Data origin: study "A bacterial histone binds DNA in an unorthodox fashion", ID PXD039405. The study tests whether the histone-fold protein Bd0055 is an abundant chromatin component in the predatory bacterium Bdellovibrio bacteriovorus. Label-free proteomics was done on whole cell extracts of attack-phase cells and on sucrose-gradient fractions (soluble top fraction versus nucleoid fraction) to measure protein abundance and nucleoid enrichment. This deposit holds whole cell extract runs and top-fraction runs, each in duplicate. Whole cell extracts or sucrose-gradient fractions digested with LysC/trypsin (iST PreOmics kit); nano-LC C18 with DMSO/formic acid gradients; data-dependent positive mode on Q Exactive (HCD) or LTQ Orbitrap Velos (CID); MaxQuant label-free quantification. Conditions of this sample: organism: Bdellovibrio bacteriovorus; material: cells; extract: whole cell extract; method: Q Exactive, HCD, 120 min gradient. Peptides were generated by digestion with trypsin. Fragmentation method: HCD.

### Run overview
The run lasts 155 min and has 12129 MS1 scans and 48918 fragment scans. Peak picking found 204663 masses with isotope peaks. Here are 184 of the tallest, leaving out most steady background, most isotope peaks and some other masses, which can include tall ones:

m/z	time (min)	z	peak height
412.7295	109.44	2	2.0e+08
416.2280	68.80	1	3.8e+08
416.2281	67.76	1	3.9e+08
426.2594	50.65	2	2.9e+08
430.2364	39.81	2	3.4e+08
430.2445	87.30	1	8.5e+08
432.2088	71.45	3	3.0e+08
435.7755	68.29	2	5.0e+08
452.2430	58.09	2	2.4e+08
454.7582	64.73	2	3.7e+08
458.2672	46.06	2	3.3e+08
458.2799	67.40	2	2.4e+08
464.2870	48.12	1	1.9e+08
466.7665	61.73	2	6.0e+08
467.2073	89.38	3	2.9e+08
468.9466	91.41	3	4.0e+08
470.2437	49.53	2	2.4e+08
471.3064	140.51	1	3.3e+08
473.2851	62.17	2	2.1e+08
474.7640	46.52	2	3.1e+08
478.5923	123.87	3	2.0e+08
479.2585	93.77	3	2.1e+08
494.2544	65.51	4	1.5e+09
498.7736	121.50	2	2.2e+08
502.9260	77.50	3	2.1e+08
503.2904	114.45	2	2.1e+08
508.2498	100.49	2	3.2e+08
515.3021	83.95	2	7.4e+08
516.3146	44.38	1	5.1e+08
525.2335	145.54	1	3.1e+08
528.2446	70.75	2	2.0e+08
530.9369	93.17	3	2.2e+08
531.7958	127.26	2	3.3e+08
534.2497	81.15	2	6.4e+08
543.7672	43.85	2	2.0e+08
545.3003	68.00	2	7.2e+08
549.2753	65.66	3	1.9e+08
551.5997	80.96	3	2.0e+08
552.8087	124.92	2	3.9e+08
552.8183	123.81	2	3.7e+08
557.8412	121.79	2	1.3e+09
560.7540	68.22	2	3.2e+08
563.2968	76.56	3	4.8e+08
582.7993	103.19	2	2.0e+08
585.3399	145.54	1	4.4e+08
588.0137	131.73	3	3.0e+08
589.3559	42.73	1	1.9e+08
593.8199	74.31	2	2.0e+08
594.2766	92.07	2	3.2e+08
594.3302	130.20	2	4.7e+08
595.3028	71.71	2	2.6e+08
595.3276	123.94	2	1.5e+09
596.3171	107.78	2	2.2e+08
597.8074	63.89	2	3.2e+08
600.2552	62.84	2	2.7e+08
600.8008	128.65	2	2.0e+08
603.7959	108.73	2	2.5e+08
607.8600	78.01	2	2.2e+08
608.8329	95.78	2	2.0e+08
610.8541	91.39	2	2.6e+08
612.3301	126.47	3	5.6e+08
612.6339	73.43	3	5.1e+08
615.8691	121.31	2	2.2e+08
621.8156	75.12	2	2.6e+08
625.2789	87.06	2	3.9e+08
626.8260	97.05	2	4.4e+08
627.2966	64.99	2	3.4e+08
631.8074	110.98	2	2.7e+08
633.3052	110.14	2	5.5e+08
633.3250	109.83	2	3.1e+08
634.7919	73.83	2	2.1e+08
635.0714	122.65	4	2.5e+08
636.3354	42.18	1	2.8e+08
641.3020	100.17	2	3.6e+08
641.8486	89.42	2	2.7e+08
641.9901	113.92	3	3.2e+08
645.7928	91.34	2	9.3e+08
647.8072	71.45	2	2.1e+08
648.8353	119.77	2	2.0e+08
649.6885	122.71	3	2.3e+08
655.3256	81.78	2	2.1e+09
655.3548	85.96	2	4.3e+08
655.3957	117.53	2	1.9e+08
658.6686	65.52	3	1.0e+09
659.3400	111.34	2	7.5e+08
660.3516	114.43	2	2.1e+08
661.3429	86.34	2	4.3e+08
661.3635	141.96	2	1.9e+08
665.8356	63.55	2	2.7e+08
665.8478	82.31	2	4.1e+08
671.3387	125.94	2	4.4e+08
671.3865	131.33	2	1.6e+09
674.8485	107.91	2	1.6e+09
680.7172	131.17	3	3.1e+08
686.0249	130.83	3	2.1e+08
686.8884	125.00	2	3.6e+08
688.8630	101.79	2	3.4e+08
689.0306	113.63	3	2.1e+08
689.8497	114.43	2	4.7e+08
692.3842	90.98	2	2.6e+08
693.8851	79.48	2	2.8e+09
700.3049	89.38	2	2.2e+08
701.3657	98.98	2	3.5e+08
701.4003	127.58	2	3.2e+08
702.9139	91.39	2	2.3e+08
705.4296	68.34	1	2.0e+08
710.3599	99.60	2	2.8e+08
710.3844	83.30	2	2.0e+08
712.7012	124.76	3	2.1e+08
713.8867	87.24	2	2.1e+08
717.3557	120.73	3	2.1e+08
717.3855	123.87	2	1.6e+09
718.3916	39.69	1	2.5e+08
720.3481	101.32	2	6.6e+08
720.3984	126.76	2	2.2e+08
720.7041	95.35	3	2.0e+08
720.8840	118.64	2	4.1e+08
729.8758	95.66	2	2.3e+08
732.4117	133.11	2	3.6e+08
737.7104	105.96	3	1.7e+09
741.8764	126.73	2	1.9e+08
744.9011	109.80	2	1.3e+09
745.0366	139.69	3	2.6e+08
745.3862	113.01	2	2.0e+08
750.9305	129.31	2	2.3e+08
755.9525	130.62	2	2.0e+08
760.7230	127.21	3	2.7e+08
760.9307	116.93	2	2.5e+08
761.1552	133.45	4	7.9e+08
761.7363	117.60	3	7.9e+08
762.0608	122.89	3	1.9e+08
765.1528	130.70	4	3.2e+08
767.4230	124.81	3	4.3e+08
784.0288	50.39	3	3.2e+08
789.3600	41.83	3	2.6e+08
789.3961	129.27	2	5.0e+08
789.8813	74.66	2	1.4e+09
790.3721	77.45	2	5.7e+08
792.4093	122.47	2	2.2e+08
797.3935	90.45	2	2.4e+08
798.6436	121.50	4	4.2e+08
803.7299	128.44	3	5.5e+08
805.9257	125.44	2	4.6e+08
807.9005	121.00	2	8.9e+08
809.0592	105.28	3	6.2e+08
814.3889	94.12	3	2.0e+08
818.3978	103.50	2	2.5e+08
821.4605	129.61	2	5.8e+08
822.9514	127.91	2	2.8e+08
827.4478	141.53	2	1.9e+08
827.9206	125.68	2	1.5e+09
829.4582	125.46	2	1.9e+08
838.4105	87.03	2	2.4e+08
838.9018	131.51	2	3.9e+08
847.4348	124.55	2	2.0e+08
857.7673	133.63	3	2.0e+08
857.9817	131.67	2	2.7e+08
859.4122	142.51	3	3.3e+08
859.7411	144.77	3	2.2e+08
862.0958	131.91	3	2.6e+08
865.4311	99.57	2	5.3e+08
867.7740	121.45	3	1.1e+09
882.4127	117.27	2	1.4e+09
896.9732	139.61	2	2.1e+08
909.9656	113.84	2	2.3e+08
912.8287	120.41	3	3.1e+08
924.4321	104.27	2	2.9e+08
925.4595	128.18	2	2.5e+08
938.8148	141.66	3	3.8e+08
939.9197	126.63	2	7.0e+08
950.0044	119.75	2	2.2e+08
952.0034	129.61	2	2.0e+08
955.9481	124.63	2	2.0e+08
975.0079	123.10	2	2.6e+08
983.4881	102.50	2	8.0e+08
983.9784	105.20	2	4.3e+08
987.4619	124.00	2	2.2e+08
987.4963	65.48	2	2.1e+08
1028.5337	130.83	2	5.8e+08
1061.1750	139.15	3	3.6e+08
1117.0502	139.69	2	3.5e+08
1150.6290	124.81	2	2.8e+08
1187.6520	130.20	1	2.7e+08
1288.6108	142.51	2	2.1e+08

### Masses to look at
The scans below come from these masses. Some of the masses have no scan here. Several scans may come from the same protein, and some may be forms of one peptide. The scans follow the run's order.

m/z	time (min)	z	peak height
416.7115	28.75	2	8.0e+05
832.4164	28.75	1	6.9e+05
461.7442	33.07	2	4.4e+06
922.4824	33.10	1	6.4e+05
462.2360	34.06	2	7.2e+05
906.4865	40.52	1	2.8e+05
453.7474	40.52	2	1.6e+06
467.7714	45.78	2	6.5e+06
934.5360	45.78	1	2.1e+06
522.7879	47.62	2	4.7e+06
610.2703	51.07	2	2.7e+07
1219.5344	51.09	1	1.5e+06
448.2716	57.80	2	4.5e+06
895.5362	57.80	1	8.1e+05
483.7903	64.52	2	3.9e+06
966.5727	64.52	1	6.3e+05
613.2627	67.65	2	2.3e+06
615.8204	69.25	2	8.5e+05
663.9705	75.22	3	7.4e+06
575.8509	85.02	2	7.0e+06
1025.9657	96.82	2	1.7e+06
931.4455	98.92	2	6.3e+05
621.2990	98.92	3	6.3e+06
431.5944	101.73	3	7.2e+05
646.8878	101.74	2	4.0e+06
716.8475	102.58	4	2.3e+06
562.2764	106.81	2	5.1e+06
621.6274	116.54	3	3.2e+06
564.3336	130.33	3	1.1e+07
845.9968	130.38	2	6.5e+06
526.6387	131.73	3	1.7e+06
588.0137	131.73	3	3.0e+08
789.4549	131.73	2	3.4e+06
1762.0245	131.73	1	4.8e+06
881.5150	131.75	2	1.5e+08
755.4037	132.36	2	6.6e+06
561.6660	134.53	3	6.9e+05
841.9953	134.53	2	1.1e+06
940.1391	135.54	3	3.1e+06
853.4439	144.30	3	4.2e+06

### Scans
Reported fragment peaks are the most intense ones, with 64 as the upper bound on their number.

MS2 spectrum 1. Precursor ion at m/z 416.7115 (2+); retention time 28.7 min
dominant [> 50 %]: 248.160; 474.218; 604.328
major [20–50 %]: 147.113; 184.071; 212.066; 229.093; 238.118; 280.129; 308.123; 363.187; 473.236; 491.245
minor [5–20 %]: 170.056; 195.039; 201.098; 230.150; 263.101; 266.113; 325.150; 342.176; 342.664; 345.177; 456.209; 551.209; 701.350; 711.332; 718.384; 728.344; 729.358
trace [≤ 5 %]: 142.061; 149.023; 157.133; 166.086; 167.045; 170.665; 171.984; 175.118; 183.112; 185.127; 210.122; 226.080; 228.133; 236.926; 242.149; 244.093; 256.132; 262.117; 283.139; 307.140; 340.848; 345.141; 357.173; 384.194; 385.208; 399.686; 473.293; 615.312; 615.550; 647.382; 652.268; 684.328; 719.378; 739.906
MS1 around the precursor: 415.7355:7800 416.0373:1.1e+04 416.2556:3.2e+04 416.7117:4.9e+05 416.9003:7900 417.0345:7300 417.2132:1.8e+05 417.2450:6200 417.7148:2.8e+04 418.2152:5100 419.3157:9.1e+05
Assignments: 147.11 y_1 +K; 248.16 y_2 +T; 363.19 y_3 +D; 491.25 y_4 +Q; 604.33 y_5 +L; 229.09 b_2 +NN; 342.18 b_3 +L; 230.15 y_2-18; 345.18 y_3-18; 473.24 y_4-18; 474.22 y_4-17; 701.35 y_6-17; 212.07 b_2-17; 325.15 b_3-17; 201.10 a_2; 228.13 int. NL; 242.15 int. LQ; 244.09 int. QD; 345.14 int. QDT
ID: NNLQDTK
Probability: 99%
Not ruled out: none in contention

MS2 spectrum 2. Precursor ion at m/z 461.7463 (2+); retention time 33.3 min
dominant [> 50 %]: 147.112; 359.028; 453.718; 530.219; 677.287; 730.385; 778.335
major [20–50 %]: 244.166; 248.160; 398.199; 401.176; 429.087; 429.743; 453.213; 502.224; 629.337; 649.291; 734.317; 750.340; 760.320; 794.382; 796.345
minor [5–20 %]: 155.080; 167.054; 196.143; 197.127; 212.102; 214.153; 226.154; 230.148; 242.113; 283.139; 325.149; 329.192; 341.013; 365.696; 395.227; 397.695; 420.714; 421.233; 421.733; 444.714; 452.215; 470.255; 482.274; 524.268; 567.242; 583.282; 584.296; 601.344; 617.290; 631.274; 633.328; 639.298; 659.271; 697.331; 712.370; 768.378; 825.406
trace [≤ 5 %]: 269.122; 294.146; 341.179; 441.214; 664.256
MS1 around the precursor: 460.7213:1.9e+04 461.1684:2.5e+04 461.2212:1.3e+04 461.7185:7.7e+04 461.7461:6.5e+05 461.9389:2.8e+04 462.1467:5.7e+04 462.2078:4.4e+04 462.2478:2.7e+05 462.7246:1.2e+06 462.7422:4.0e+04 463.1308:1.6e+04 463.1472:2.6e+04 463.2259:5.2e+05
Assignments: 147.11 y_1 +K; 294.15 y_2 +M[+15.9949]; 441.21 y_3 +F; 583.28 y_5 +AA; 697.33 y_6 +N; 794.38 y_7 +P; 397.70 y_7^2+; 226.15 b_2 +KP; 482.27 b_5 +NAA; 629.34 b_6 +F; 230.15 y_2-64; 633.33 y_6-64; 730.39 y_7-64; 365.70 y_7-64^2+; 712.37 b_7-64; 601.34 a_6; 429.74 precursor-64^2+
ID: KPNAAFM[+15.9949]K
Probability: 90%
Not ruled out: none in contention
Looks chimeric with: ERDEFTK, charge 2, m/z 462.72; its peaks: 248.16 y_2; 395.23 y_3; 401.18 b_3; 524.27 y_4; 530.22 b_4; 639.30 y_5; 677.29 b_5; 778.34 b_6

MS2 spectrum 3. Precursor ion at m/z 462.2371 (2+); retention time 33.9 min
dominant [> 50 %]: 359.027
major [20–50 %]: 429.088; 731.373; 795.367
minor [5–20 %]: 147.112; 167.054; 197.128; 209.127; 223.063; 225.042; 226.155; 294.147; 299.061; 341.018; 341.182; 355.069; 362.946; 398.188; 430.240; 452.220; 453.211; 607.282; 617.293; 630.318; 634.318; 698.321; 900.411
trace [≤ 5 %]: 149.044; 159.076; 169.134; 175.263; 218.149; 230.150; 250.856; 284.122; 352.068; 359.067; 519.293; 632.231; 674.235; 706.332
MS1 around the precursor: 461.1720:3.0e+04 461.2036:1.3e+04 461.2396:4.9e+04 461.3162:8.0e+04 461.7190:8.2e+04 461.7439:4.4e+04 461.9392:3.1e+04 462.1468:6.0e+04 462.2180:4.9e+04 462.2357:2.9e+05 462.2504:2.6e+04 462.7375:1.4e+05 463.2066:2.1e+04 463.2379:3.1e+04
Against scan 2, the neutral mass is about 0.98 Da heavier. The peaks in common include scan 2's b_2, y_1 and y_2. Shifted by that mass, divided by the ion's charge: scan 2's b_6 to 630.32, y_6 to 698.32, y_7 to 795.37, y_7^2+ to 398.19.
Assignments: 147.11 y_1 +K; 294.15 y_2 +M[+15.9949]; 698.32 y_6; 795.37 y_7 +P; 398.19 y_7^2+; 226.16 b_2 +KP; 341.18 b_3 +N[+0.9840]; 630.32 b_6 +AAF; 230.15 y_2-64; 519.29 y_5-64; 634.32 y_6-64; 731.37 y_7-64; 209.13 b_2-17; 284.12 int. PN[+0.9840]A
ID: KPN[+0.9840]AAFM[+15.9949]K
Probability: 98%
Not ruled out: none in contention

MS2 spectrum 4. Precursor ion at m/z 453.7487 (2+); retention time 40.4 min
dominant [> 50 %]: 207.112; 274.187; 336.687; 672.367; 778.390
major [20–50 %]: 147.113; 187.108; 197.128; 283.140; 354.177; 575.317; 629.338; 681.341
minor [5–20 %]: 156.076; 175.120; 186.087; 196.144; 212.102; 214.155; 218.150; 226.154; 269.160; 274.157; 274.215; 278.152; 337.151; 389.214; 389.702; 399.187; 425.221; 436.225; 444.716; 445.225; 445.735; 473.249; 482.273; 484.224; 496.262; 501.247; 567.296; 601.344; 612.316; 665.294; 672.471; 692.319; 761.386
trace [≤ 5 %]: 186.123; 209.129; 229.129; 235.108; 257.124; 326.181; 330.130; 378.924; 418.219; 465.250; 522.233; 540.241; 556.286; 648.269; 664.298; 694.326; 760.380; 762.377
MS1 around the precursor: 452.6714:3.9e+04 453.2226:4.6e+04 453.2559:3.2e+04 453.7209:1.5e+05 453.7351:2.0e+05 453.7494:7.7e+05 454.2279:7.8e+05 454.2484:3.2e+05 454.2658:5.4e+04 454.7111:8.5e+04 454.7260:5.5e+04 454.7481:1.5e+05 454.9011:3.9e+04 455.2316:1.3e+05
Relative to scan 2, this peptide measures about 16.00 Da lighter. Shared peaks include scan 2's b_2, b_5, b_6 and y_1. Moved by the same mass: that scan's y_2 to 278.15, y_3 to 425.22, y_5 to 567.30, y_6 to 681.34, y_7 to 778.39.
Assignments: 147.11 y_1 +K; 278.15 y_2 +M; 425.22 y_3 +F; 496.26 y_4 +A; 567.30 y_5 +A; 681.34 y_6 +N; 778.39 y_7 +P; 389.70 y_7^2+; 226.15 b_2 +KP; 482.27 b_5 +NAA; 629.34 b_6 +F; 760.38 b_7 +M; 209.13 b_2-17; 465.25 b_5-17; 612.32 b_6-17; 601.34 a_6; 257.12 int. NAA; 283.14 int. PNA; 354.18 int. PNAA; 501.25 int. PNAAF
ID: KPNAAFMK
Probability: 99%
Not ruled out: none in contention

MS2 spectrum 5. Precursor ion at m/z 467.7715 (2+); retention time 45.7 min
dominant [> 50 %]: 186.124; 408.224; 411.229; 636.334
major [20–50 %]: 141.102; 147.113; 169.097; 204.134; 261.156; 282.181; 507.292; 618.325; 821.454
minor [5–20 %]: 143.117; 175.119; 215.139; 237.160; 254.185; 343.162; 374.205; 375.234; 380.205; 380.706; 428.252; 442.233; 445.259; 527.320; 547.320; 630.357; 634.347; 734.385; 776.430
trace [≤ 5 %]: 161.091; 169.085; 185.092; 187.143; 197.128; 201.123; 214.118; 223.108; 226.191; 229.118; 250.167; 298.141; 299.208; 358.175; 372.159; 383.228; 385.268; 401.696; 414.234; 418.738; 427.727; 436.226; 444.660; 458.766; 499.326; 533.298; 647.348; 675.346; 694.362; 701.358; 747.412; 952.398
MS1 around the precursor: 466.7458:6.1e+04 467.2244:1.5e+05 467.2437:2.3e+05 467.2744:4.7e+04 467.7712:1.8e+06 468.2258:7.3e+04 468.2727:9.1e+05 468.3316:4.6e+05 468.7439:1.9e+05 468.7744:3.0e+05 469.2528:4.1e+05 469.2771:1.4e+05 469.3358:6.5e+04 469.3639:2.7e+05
Assignments: 147.11 y_1 +K; 204.13 y_2 +G; 261.16 y_3 +G; 408.22 y_4 +F; 507.29 y_5 +V; 636.33 y_6 +E; 821.45 y_7 +K[+57.0215]; 411.23 y_7^2+; 299.21 b_2 +LK[+57.0215]; 428.25 b_3 +E; 527.32 b_4 +V; 186.12 y_2-18; 618.33 y_6-18; 282.18 b_2-17; 499.33 a_4; 458.77 precursor-18^2+; 201.12 int. EV-28; 229.12 int. EV; 414.23 int. K[+57.0215]EV
ID: LK[+57.0215]EVFGGK
Probability: 90%
Not ruled out: none in contention

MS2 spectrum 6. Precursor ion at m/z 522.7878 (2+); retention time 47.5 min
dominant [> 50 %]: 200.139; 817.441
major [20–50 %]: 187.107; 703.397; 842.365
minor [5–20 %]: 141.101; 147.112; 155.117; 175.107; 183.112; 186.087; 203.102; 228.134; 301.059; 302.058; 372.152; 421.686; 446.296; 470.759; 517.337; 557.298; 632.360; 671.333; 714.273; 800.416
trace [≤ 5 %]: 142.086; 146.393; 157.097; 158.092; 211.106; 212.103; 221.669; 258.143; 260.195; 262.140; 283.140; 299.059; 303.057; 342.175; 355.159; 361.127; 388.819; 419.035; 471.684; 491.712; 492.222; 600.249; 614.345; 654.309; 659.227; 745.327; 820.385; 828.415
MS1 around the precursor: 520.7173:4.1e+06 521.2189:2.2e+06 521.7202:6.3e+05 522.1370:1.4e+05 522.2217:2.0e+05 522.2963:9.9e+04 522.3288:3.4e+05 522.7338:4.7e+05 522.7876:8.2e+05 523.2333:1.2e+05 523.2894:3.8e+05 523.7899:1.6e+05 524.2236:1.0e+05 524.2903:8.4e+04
Assignments: 147.11 y_1 +K; 260.20 y_2 +L; 446.30 y_3 +K[+58.0055]; 517.34 y_4 +A; 632.36 y_5 +D; 703.40 y_6 +A; 817.44 y_7 +N; 228.13 b_2 +NI; 342.18 b_3 +N; 614.35 y_5-18; 800.42 y_7-17; 211.11 b_2-17; 200.14 a_2; 158.09 int. NA-28; 186.09 int. NA; 258.14 int. AK[+58.0055]; 372.15 int. NADA
ID: NINADAK[+58.0055]LK
Probability: 75%
Not ruled out: none in contention

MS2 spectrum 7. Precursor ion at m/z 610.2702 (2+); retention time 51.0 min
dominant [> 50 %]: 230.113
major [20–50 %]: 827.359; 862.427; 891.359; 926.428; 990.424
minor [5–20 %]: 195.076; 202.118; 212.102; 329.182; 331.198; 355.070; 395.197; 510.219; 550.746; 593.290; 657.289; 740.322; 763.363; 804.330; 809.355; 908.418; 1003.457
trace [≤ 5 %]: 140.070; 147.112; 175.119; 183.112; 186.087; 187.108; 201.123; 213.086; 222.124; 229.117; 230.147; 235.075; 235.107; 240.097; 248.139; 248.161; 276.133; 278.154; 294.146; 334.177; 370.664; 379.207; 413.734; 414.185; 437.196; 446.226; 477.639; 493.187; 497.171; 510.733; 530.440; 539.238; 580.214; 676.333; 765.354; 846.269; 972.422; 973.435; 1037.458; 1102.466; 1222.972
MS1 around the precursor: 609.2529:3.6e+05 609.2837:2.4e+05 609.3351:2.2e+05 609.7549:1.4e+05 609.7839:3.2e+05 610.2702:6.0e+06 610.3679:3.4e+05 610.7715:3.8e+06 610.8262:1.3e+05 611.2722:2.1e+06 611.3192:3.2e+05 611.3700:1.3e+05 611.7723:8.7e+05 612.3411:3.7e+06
Assignments: 147.11 y_1 +K; 248.16 y_2 +T; 395.20 y_3 +M[+15.9949]; 510.22 y_4 +D; 657.29 y_5 +F; 804.33 y_6 +M[+15.9949]; 891.36 y_7 +S; 990.42 y_8 +V; 230.11 b_2 +TQ; 329.18 b_3 +V; 230.15 y_2-18; 331.20 y_3-64; 446.23 y_4-64; 593.29 y_5-64; 827.36 y_7-64; 926.43 y_8-64; 972.42 y_8-18; 550.75 y_9-18^2+; 212.10 b_2-18; 213.09 b_2-17; 202.12 a_2; 187.11 int. VS; 235.08 int. SM[+15.9949]; 497.17 int. SM[+15.9949]FD
ID: TQVSM[+15.9949]FDM[+15.9949]TK
Probability: 99%
Not ruled out: none in contention

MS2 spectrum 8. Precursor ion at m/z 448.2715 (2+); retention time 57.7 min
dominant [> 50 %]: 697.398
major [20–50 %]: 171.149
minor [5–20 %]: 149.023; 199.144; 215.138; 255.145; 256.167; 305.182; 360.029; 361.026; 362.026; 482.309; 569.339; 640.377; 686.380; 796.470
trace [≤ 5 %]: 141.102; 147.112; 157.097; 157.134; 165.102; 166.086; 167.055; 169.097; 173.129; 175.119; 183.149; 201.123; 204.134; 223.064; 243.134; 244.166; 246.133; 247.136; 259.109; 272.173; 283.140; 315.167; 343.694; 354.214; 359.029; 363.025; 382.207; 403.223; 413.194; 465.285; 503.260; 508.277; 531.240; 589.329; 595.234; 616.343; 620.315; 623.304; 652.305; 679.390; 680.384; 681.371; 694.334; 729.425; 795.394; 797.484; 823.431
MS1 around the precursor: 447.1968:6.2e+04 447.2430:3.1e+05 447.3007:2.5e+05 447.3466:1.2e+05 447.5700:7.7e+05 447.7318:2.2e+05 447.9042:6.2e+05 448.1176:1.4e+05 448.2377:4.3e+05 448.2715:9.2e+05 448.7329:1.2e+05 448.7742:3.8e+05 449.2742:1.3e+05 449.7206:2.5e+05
Assignments: 175.12 y_1 +R; 272.17 y_2 +P; 482.31 y_4 +PL; 569.34 y_5 +S; 640.38 y_6 +A; 697.40 y_7 +G; 796.47 y_8 +V; 199.14 b_2 +VV; 256.17 b_3 +G; 255.15 y_2-17; 465.29 y_4-17; 679.39 y_7-18; 171.15 a_2; 157.10 int. VG; 315.17 int. VGAS
ID: VVGASPLPR
Probability: 99%
Not ruled out: none in contention

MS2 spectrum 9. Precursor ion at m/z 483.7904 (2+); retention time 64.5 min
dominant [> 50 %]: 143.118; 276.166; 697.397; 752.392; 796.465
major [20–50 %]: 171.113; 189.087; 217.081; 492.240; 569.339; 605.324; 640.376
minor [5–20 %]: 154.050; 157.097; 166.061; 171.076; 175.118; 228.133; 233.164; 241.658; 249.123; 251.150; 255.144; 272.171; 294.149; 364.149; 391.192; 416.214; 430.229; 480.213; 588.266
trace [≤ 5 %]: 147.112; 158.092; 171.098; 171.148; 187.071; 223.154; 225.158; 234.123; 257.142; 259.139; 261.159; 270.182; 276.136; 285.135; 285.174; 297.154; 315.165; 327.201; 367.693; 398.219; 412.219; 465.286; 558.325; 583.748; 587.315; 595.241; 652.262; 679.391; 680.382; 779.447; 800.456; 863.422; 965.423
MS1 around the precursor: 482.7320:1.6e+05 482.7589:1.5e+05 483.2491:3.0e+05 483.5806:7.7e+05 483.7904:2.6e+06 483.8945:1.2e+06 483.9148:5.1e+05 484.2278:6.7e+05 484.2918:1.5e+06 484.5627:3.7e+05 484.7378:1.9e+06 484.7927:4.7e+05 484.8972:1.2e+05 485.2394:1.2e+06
Compared with scan 8, this peptide measures about 71.04 Da heavier. Shared peaks include scan 8's y_1, y_2, y_5, y_6, y_7 and y_8. Moved by the same mass: that scan's b_2 to 270.18 (b_3 here), b_3 to 327.20 (b_4 here).
Assignments: 175.12 y_1 +R; 272.17 y_2 +P; 569.34 y_5 +SPL; 285.17 y_5^2+; 640.38 y_6 +A; 697.40 y_7 +G; 796.47 y_8 +V; 171.11 b_2 +AV; 270.18 b_3 +V; 327.20 b_4 +G; 158.09 y_1-17; 255.14 y_2-17; 276.17 y_5-18^2+; 679.39 y_7-18; 143.12 a_2; 157.10 int. VG; 228.13 int. VGA; 315.17 int. VGAS
ID: AVVGASPLPR
Probability: 99%
Not ruled out: none in contention

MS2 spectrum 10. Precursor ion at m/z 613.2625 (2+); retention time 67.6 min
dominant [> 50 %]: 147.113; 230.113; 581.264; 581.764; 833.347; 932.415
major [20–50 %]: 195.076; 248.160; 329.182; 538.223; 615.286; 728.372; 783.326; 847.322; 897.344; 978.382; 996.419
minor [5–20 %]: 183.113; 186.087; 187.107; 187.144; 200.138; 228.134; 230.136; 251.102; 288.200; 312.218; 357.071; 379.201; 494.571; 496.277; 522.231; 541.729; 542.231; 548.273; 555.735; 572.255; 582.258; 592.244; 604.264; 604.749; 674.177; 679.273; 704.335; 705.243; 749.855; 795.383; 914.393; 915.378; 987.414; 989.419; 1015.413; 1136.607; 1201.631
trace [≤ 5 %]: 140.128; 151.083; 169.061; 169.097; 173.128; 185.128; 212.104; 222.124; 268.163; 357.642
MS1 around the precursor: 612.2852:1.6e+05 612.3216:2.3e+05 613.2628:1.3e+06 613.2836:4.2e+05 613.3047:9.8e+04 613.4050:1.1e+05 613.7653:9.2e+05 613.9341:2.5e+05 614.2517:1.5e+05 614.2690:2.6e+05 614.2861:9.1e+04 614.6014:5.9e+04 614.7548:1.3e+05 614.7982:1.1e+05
Against scan 7, the neutral mass is about 5.98 Da heavier. The peaks in common include scan 7's b_2, b_3, y_1 and y_2. Shifted by that mass: that scan's y_7 to 897.34, y_8 to 996.42.
Assignments: 147.11 y_1 +K; 248.16 y_2 +T; 379.20 y_3 +M; 897.34 y_7; 996.42 y_8 +V; 230.11 b_2 +TQ; 329.18 b_3 +V; 847.32 b_7; 833.35 y_7-64; 932.42 y_8-64; 212.10 b_2-18; 783.33 b_7-64; 1015.41 b_9-64; 581.26 precursor-64^2+; 604.26 precursor-18^2+; 604.75 precursor-17^2+; 581.76 precursor-64^2+ iso1
ID: TQVSM[+15.9949]FDMTK and a sodium ion in place of a proton (+21.982 Da), position not fixed by the fragments
Probability: 65%
Not ruled out: TQVSMFDM[+15.9949]TK and a sodium ion in place of a proton (+21.982 Da), position not fixed by the fragments [25%]
Localization is not certain.

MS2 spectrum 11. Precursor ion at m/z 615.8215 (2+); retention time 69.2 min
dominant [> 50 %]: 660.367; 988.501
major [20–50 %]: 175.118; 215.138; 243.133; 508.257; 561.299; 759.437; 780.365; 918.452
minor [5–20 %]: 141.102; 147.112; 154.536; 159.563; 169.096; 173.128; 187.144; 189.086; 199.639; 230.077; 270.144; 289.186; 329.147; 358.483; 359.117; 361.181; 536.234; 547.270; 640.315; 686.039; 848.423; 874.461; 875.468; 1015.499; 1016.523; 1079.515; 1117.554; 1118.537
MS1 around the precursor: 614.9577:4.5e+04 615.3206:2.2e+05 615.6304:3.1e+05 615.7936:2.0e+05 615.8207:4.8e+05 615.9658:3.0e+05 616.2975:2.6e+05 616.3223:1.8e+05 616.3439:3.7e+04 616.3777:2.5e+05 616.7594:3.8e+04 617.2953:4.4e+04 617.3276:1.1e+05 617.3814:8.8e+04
Assignments: 175.12 y_1 +R; 361.18 y_3 +AD; 561.30 y_5 +TV; 660.37 y_6 +V; 759.44 y_7 +V; 874.46 y_8 +D; 988.50 y_9 +N; 1117.55 y_10 +E; 243.13 b_2 +IE; 215.14 a_2; 230.08 int. ND; 329.15 int. NDV; 359.12 int. END; 875.47 y_8 iso1
ID: IENDVVTVADR
Probability: 99%
Not ruled out: none in contention

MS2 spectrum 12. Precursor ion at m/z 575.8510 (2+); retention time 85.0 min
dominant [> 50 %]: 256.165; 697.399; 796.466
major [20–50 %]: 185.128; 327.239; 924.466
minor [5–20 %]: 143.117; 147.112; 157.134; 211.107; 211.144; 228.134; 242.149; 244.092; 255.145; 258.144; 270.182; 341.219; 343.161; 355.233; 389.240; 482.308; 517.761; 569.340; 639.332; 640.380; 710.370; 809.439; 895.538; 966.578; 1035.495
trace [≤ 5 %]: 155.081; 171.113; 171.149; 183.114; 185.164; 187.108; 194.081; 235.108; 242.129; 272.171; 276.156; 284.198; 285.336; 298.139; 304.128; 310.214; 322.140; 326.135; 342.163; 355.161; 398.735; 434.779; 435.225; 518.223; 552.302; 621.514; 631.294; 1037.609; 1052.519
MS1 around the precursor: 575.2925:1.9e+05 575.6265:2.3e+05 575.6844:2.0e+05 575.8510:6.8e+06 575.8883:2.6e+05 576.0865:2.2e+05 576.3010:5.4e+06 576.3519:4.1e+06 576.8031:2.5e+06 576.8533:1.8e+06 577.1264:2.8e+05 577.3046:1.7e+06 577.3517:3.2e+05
Against scan 9, this peptide measures about 184.12 Da heavier. The peaks in common include scan 9's y_2, y_5, y_6, y_7 and y_8. Moved by the same mass: that scan's b_2 to 355.23 (b_4 here).
Assignments: 272.17 y_2 +PR; 482.31 y_4 +PL; 569.34 y_5 +S; 640.38 y_6 +A; 697.40 y_7 +G; 796.47 y_8 +V; 398.74 y_8^2+; 895.54 y_9 +V; 966.58 y_10 +A; 1037.61 y_11 +A; 185.13 b_2 +LA; 256.17 b_3 +A; 355.23 b_4 +V; 255.15 y_2-17; 157.13 a_2; 327.24 a_4; 143.12 int. AV-28; 171.11 int. AV; 211.14 int. PL; 228.13 int. VGA; 242.15 int. AAV; 270.18 int. AVV; 341.22 int. AAVV
ID: LAAVVGASPLPR
Probability: 99%
Not ruled out: none in contention

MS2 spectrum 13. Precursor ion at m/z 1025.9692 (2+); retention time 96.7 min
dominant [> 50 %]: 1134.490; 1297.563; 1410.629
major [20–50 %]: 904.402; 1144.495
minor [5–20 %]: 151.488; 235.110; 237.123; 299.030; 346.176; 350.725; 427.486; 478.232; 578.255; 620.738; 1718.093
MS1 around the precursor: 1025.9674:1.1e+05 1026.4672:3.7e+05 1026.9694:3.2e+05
Assignments: 904.40 y_9; 1134.49 y_11 +TE; 1297.56 y_12 +Y; 1410.63 y_13 +L; 478.23 b_4; 346.18 b_3-18; 237.12 a_2
ID: YTVNYLYTEGENAGEEAK
Probability: 90%
Not ruled out: none in contention

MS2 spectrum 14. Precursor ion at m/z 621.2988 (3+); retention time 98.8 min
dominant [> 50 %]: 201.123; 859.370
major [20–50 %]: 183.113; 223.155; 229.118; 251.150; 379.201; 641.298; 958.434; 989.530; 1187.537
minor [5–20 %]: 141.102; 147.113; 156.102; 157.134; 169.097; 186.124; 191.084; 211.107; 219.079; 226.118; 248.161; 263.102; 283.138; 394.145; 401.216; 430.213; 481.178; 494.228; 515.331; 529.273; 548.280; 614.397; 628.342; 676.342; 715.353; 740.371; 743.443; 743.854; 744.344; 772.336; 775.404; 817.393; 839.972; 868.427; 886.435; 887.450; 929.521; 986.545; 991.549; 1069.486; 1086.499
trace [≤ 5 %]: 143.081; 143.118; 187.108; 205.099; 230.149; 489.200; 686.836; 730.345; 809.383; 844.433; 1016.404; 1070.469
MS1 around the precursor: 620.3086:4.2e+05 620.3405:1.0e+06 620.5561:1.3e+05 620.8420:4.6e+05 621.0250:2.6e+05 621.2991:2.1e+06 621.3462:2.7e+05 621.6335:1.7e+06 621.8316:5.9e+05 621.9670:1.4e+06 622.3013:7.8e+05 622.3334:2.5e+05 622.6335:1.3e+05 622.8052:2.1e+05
Assignments: 147.11 y_1 +K; 248.16 y_2 +T; 379.20 y_3 +M; 494.23 y_4 +D; 641.30 y_5 +F; 772.34 y_6 +M; 859.37 y_7 +S; 958.43 y_8 +V; 1086.50 y_9 +Q; 1187.54 y_10 +T; 686.84 y_11^2+ +K[+57.0215]; 715.35 y_12^2+ +G; 743.85 y_13^2+ +G; 817.39 y_14^2+ +F; 229.12 b_2 +EV; 230.15 y_2-18; 211.11 b_2-18; 886.44 b_8-18; 201.12 a_2; 169.10 int. VS-18; 187.11 int. VS; 191.08 int. SM-28; 205.10 int. FG; 219.08 int. SM; 263.10 int. FD; 394.15 int. MFD; 401.22 int. GGK[+57.0215]T; 481.18 int. SMFD
ID: EVFGGK[+57.0215]TQVSMFDMTK
Probability: 90%
Not ruled out: none in contention

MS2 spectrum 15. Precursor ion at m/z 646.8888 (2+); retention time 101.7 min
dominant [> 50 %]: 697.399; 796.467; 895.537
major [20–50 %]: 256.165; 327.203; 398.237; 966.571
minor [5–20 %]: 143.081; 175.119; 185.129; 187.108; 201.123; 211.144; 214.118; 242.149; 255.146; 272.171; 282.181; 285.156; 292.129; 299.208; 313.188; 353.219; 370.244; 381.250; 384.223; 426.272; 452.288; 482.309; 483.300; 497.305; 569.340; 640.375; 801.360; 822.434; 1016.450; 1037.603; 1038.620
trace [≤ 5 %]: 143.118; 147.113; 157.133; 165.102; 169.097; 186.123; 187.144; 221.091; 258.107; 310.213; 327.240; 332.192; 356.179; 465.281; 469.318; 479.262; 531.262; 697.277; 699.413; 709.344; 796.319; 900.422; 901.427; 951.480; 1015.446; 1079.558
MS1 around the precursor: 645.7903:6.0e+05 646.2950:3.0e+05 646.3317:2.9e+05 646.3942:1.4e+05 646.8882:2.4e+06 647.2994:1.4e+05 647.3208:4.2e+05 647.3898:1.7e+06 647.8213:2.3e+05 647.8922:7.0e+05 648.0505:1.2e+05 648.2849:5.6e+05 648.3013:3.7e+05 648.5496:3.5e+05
Relative to scan 12, this peptide measures about 142.08 Da heavier. Shared peaks include that scan's y_4, y_5, y_6, y_7, y_8, y_9, y_10 and y_11. Moved by the same mass: scan 12's b_2 to 327.20 (b_4 here), b_3 to 398.24 (b_5 here), b_4 to 497.31 (b_6 here).
Assignments: 175.12 y_1 +R; 272.17 y_2 +P; 482.31 y_4 +PL; 569.34 y_5 +S; 640.38 y_6 +A; 697.40 y_7 +G; 796.47 y_8 +V; 895.54 y_9 +V; 966.57 y_10 +A; 1037.60 y_11 +A; 143.08 b_2 +AA; 256.17 b_3 +L; 327.20 b_4 +A; 398.24 b_5 +A; 497.31 b_6 +V; 255.15 y_2-17; 465.28 y_4-17; 299.21 a_4; 370.24 a_5; 157.13 int. AL-28; 185.13 int. AL; 211.14 int. PL; 242.15 int. AAV
ID: AALAAVVGASPLPR
Probability: 99%
Not ruled out: none in contention

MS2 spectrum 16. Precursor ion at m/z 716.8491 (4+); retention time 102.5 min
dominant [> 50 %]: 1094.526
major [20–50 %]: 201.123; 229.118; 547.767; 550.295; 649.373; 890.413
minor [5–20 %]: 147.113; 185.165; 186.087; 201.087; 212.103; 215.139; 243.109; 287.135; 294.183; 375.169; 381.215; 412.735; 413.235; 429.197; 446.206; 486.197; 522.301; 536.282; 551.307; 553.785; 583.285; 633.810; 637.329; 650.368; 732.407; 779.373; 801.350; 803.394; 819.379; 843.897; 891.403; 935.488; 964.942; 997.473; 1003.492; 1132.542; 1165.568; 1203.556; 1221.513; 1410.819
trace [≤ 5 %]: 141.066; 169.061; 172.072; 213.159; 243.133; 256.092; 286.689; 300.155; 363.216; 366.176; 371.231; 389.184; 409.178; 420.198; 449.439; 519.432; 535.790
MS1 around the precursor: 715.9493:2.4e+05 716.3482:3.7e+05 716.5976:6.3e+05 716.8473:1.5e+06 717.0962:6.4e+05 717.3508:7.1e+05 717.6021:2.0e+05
Assignments: no ion series assigned
ID: unidentified

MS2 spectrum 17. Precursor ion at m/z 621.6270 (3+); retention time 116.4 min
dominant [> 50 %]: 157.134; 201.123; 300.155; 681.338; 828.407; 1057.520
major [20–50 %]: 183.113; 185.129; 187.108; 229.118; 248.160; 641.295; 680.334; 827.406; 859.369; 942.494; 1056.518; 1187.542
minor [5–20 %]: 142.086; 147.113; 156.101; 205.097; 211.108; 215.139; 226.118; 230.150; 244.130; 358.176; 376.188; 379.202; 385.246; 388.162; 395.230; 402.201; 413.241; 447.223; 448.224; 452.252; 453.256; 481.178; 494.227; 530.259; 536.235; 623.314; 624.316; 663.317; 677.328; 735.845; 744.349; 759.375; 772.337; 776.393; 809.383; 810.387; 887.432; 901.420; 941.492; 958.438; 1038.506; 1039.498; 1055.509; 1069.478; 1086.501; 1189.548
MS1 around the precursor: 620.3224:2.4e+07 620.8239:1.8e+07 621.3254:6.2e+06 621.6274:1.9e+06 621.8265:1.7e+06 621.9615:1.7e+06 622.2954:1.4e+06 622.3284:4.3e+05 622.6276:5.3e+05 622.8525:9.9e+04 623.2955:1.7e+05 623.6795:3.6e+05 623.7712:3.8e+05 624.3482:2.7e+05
Relative to scan 14, this peptide measures about 0.98 Da heavier. Recurring here: that scan's y_3, y_4, y_5, y_6, y_7, y_8, y_9 and y_10. Shifted by that mass, divided by the ion's charge: scan 14's y_13^2+ to 744.35.
Assignments: 147.11 y_1 +K; 248.16 y_2 +T; 379.20 y_3 +M; 494.23 y_4 +D; 641.30 y_5 +F; 772.34 y_6 +M; 859.37 y_7 +S; 958.44 y_8 +V; 1086.50 y_9 +Q; 1187.54 y_10 +T; 744.35 y_13^2+ +GGK[+58.0055]; 229.12 b_2 +EV; 376.19 b_3 +F; 230.15 y_2-18; 1069.48 y_9-17; 211.11 b_2-18; 358.18 b_3-18; 759.38 b_7-18; 887.43 b_8-18; 201.12 a_2; 402.20 int. GGK[+58.0055]T; 481.18 int. SMFD
ID: EVFGGK[+58.0055]TQVSMFDMTK
Probability: 70%
Not ruled out: none in contention

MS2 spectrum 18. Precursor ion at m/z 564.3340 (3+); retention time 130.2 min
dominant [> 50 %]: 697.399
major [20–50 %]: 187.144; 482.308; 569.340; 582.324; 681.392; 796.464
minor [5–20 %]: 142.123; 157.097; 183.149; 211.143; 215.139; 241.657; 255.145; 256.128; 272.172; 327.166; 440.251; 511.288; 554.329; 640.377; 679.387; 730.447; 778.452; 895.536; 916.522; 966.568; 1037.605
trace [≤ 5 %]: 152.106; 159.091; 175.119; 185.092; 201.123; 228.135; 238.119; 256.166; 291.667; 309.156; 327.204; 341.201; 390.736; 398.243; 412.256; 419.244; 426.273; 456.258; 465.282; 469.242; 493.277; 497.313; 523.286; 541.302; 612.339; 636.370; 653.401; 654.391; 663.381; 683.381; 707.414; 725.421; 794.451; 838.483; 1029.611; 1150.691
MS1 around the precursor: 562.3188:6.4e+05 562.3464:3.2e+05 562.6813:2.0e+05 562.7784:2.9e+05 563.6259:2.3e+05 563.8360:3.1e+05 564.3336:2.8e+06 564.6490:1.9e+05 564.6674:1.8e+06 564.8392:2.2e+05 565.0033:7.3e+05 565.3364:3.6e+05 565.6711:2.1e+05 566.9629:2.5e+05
Against scan 15, the neutral mass is about 398.22 Da heavier. Recurring here: scan 15's y_1, y_2, y_4, y_5, y_6, y_7, y_10 and y_11. Moved by the same mass: scan 15's b_2 to 541.30 (b_6 here), b_3 to 654.39 (b_7 here), b_4 to 725.42 (b_8 here), b_5 to 796.46 (b_9 here), b_6 to 895.54 (b_10 here).
Assignments: 175.12 y_1 +R; 272.17 y_2 +P; 482.31 y_4 +PL; 241.66 y_4^2+; 569.34 y_5 +S; 640.38 y_6 +A; 697.40 y_7 +G; 966.57 y_10 +AVV; 1037.61 y_11 +A; 1150.69 y_12 +L; 215.14 b_2 +LT; 541.30 b_6; 654.39 b_7 +L; 725.42 b_8 +A; 796.46 b_9 +A; 895.54 b_10 +V; 255.15 y_2-17; 465.28 y_4-17; 679.39 y_7-18; 681.39 y_15-18^2+; 523.29 b_6-18; 636.37 b_7-18; 707.41 b_8-18; 778.45 b_9-18; 187.14 a_2; 157.10 int. VG; 183.15 int. PL-28; 185.09 int. PS; 211.14 int. PL; 228.14 int. VGA; 238.12 int. PSA-18; 256.13 int. PSA; 256.17 int. AAL; 327.17 int. PSAA; 327.20 int. AALA; 440.25 int. PSAAL; 511.29 int. PSAALA
ID: LTPSAALAAVVGASPLPR
Probability: 99%
Not ruled out: none in contention

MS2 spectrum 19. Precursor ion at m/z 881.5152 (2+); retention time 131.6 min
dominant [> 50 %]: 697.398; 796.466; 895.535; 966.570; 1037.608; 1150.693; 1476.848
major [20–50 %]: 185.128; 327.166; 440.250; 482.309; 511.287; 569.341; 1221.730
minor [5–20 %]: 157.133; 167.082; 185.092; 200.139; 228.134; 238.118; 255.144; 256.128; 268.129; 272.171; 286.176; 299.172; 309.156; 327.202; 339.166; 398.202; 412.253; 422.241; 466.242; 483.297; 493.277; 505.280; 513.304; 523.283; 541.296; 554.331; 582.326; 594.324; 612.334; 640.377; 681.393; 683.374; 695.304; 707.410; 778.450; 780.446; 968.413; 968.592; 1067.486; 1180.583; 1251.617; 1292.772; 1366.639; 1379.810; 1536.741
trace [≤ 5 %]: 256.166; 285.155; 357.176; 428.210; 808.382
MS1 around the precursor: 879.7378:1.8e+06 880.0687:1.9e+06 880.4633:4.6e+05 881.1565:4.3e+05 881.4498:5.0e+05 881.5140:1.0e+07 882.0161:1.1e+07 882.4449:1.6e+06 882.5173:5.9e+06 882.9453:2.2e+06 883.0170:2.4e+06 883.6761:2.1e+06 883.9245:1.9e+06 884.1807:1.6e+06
Against scan 18, this peptide measures about 71.04 Da heavier. The peaks in common include scan 18's y_2, y_4, y_5, y_6, y_7, y_11 and y_12. Shifted by that mass: scan 18's b_2 to 286.18 (b_3 here), b_6 to 612.33 (b_7 here).
Assignments: 272.17 y_2 +PR; 482.31 y_4 +PL; 569.34 y_5 +S; 640.38 y_6 +A; 697.40 y_7 +G; 895.54 y_9 +VV; 1037.61 y_11 +AA; 1150.69 y_12 +L; 1221.73 y_13 +A; 1292.77 y_14 +A; 1379.81 y_15 +S; 1476.85 y_16 +P; 185.13 b_2 +AL; 286.18 b_3 +T; 541.30 b_6 +PSA; 612.33 b_7 +A; 255.14 y_2-17; 681.39 y_15-18^2+; 780.45 y_17-18^2+; 523.28 b_6-18; 594.32 b_7-18; 707.41 b_8-18; 778.45 b_9-18; 157.13 a_2; 513.30 a_6; 167.08 int. PS-18; 185.09 int. PS; 228.13 int. VGA; 238.12 int. PSA-18; 256.13 int. PSA; 256.17 int. AAL; 327.17 int. PSAA; 327.20 int. AALA; 357.18 int. TPSA; 440.25 int. PSAAL; 511.29 int. PSAALA
ID: ALTPSAALAAVVGASPLPR
Probability: 99%
Not ruled out: none in contention

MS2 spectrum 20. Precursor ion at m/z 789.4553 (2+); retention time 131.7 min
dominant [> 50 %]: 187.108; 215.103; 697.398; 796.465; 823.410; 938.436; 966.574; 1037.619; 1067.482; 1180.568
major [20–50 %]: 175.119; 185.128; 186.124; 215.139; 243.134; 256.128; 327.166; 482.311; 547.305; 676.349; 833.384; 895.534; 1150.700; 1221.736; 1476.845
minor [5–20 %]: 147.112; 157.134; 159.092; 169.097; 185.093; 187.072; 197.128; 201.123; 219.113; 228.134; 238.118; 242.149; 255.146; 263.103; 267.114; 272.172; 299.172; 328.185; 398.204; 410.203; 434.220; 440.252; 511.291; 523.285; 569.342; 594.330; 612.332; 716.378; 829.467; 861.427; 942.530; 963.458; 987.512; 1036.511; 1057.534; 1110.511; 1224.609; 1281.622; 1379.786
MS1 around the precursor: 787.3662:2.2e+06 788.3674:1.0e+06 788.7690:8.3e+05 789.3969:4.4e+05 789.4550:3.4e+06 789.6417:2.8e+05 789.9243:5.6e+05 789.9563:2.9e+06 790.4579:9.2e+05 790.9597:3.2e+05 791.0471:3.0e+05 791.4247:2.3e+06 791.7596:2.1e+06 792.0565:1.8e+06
Relative to scan 18, the neutral mass is about 113.08 Da lighter. Recurring here: scan 18's y_1, y_2, y_4, y_5, y_7, y_10, y_11 and y_12. Shifted by that mass: scan 18's b_8 to 612.33 (b_7 here).
Assignments: 175.12 y_1 +R; 272.17 y_2 +P; 482.31 y_4 +PL; 569.34 y_5 +S; 697.40 y_7 +GA; 796.47 y_8 +V; 895.53 y_9 +V; 966.57 y_10 +A; 1037.62 y_11 +A; 1150.70 y_12 +L; 1221.74 y_13 +A; 1379.79 y_15 +SA; 1476.85 y_16 +P; 612.33 b_7; 255.15 y_2-17; 410.20 b_5-18; 523.29 b_6-18; 594.33 b_7-18; 228.13 int. VGA; 238.12 int. PSA-18; 242.15 int. AAV; 256.13 int. PSA; 327.17 int. PSAA; 440.25 int. PSAAL; 511.29 int. PSAALA
ID: TPSAALAAVVGASPLPR
Probability: 99%
Not ruled out: none in contention

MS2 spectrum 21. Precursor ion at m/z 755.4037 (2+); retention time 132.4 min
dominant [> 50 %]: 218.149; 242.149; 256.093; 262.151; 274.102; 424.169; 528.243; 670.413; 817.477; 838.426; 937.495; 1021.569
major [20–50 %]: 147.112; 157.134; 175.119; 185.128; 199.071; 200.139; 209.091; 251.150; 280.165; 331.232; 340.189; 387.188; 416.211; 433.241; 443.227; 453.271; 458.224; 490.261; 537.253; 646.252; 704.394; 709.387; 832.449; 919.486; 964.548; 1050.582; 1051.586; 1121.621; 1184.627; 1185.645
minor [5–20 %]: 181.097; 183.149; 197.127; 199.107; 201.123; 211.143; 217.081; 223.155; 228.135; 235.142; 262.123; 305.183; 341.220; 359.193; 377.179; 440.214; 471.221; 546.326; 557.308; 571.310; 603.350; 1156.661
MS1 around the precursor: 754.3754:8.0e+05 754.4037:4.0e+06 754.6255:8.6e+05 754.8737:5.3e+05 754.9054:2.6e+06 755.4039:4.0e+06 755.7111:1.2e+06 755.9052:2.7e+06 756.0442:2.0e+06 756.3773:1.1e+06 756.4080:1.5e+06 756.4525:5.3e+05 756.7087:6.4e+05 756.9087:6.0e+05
Assignments: 147.11 y_1 +K; 218.15 y_2 +A; 331.23 y_3 +I; 670.41 y_6 +PLE; 817.48 y_7 +F; 964.55 y_8 +F; 1021.57 y_9 +G; 1184.63 y_10 +Y; 200.14 y_2-18; 201.12 y_2-17; 209.09 b_2-18; 471.22 b_4-18; 528.24 b_5-18; 199.11 a_2; 340.19 int. PLE; 453.27 int. PLEI
ID: EPVYGFFPLEIAK
Probability: 99%
Not ruled out: none in contention
Looks chimeric with: GALVFNPDGGGFDVSQTLLDSR, charge 3, m/z 755.71; its peaks: 175.12 y_1; 242.15 b_3; 262.15 y_2; 377.18 y_3; 490.26 y_4; 704.39 y_6; 832.45 y_7; 919.49 y_8

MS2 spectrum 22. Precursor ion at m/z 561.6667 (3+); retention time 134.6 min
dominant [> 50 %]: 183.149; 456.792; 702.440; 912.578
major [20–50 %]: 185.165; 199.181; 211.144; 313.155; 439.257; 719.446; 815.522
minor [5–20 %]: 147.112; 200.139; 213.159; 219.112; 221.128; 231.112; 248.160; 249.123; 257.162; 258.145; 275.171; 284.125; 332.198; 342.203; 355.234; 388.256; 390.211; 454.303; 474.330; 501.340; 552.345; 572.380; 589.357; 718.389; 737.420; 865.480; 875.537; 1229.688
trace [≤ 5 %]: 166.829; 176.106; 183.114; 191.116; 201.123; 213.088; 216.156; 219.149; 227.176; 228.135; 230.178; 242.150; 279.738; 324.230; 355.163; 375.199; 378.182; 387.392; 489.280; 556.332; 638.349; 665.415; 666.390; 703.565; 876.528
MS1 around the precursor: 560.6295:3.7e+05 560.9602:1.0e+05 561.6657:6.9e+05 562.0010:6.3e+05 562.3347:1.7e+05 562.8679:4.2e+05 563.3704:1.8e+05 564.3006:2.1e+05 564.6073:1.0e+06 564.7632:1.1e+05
Assignments: 147.11 y_1 +K; 275.17 y_2 +Q; 388.26 y_3 +I; 501.34 y_4 +L; 572.38 y_5 +A; 719.45 y_6 +F; 875.54 y_8 +GV; 1229.69 y_12; 227.18 b_2 +LI; 355.23 b_3 +Q; 454.30 b_4 +V; 666.39 b_6 +PD; 737.42 b_7 +A; 865.48 b_9 +AG; 257.16 y_2-18; 258.15 y_2-17; 199.18 a_2; 228.14 int. AGV; 284.13 int. PDA; 332.20 int. FAL; 355.16 int. PDAA
ID: LIQVPDAAGVFALIQK
Probability: 99%
Not ruled out: none in contention

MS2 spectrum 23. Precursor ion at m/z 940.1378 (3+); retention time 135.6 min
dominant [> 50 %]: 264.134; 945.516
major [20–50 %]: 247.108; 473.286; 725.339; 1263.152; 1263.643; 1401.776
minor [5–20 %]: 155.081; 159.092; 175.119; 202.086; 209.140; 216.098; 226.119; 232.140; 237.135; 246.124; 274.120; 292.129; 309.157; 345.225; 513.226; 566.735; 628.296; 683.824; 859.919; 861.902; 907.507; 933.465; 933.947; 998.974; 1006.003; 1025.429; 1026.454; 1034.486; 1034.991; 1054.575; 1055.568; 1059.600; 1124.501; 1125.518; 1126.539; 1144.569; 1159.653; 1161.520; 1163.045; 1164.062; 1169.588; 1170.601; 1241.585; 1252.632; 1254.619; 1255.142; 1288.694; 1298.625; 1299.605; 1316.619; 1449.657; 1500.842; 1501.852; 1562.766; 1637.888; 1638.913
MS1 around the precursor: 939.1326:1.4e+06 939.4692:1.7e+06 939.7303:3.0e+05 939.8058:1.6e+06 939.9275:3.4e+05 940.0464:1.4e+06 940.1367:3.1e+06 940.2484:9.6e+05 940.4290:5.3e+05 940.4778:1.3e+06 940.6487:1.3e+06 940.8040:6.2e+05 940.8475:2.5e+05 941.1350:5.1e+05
Assignments: 175.12 y_1 +R; 345.23 y_3 +AV; 473.29 y_4 +Q; 945.52 y_8; 1159.65 y_10 +TI; 1288.69 y_11 +E; 1401.78 y_12 +I; 1500.84 y_13 +V; 1637.89 y_14 +H; 1263.15 y_23^2+; 292.13 b_2 +QY; 1254.62 y_23-17^2+; 274.12 b_2-18; 1164.06 b_21-17^2+; 264.13 a_2; 933.47 precursor-18^3+; 226.12 int. PGA; 1263.64 y_23^2+ iso1; 1501.85 y_13 iso1
ID: QYPGATSVDMEHVIETIPFLDQAVR selected as M+2
Probability: 90%
Not ruled out: none in contention

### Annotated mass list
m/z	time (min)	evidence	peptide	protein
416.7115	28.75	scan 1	NNLQDTK	DM2 domain-containing protein (Q6MNC2)
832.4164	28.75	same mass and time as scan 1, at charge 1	NNLQDTK	DM2 domain-containing protein (Q6MNC2)
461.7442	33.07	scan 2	KPNAAFM[+15.9949]K	DM2 domain-containing protein (Q6MNC2)
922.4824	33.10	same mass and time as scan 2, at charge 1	KPNAAFM[+15.9949]K	DM2 domain-containing protein (Q6MNC2)
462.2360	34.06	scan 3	KPN[+0.9840]AAFM[+15.9949]K	DM2 domain-containing protein (Q6MNC2)
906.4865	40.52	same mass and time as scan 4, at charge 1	KPNAAFMK	DM2 domain-containing protein (Q6MNC2)
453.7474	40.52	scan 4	KPNAAFMK	DM2 domain-containing protein (Q6MNC2)
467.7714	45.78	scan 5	LK[+57.0215]EVFGGK	DM2 domain-containing protein (Q6MNC2)
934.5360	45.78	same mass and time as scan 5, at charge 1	LK[+57.0215]EVFGGK	DM2 domain-containing protein (Q6MNC2)
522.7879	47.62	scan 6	NINADAK[+58.0055]LK (uncertain)	DM2 domain-containing protein (Q6MNC2), if the peptide is right
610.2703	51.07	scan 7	TQVSM[+15.9949]FDM[+15.9949]TK	DM2 domain-containing protein (Q6MNC2)
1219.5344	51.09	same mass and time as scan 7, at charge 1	TQVSM[+15.9949]FDM[+15.9949]TK	DM2 domain-containing protein (Q6MNC2)
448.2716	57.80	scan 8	VVGASPLPR	DM2 domain-containing protein (Q6MNC2)
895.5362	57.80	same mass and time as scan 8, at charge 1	VVGASPLPR	DM2 domain-containing protein (Q6MNC2)
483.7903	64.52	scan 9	AVVGASPLPR	DM2 domain-containing protein (Q6MNC2)
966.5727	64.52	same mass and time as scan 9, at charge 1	AVVGASPLPR	DM2 domain-containing protein (Q6MNC2)
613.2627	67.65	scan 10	TQVSM[+15.9949]FDMTK with a sodium ion in place of a proton (+21.982 Da) (unlocalised) (site uncertain)	DM2 domain-containing protein (Q6MNC2)
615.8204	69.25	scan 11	IENDVVTVADR	Polar amino acid transport system substrate-binding protein (Q6MHH1)
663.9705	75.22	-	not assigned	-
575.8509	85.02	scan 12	LAAVVGASPLPR	DM2 domain-containing protein (Q6MNC2)
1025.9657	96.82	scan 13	YTVNYLYTEGENAGEEAK	Uncharacterized protein (Q6MLM9)
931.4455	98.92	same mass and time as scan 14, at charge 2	EVFGGK[+57.0215]TQVSMFDMTK	DM2 domain-containing protein (Q6MNC2)
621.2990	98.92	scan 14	EVFGGK[+57.0215]TQVSMFDMTK	DM2 domain-containing protein (Q6MNC2)
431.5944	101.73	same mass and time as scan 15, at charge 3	AALAAVVGASPLPR	DM2 domain-containing protein (Q6MNC2)
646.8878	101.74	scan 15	AALAAVVGASPLPR	DM2 domain-containing protein (Q6MNC2)
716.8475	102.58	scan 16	not assigned	-
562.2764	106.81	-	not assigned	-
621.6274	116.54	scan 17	EVFGGK[+58.0055]TQVSMFDMTK (uncertain)	DM2 domain-containing protein (Q6MNC2), if the peptide is right
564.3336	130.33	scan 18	LTPSAALAAVVGASPLPR	DM2 domain-containing protein (Q6MNC2)
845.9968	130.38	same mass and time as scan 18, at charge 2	LTPSAALAAVVGASPLPR	DM2 domain-containing protein (Q6MNC2)
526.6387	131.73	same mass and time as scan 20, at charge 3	TPSAALAAVVGASPLPR	DM2 domain-containing protein (Q6MNC2)
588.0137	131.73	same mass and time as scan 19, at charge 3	ALTPSAALAAVVGASPLPR	DM2 domain-containing protein (Q6MNC2)
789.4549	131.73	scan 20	TPSAALAAVVGASPLPR	DM2 domain-containing protein (Q6MNC2)
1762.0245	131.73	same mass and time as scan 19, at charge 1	ALTPSAALAAVVGASPLPR	DM2 domain-containing protein (Q6MNC2)
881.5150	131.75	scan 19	ALTPSAALAAVVGASPLPR	DM2 domain-containing protein (Q6MNC2)
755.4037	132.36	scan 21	EPVYGFFPLEIAK	Uncharacterized protein (Q6MLM9)
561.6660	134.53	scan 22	LIQVPDAAGVFALIQK	Polar amino acid transport system substrate-binding protein (Q6MHH1)
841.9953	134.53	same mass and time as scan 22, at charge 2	LIQVPDAAGVFALIQK	Polar amino acid transport system substrate-binding protein (Q6MHH1)
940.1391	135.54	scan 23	QYPGATSVDMEHVIETIPFLDQAVR selected as M+2	Uncharacterized protein (Q6MLM9)
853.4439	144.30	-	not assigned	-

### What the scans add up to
- Scans 1, 2, 3, 4, 5, 7, 8, 9, 10, 12, 14, 15, 18, 19 and 20: 12 peptides of DM2 domain-containing protein (Bd1337, Q6MNC2). These scans cover residues 59-85, 99-105 and 116-133 of its 140 residues. Scans 6 and 17 may belong here too.
- Scans 11 and 22: 2 peptides of Polar amino acid transport system substrate-binding protein (Bd3573, Q6MHH1). These scans cover residues 163-178 and 200-210 of its 265 residues.
- Scans 13, 21 and 23: 3 peptides of Uncharacterized protein (Bd1978, Q6MLM9). These scans cover residues 47-77 and 115-139 of its 169 residues.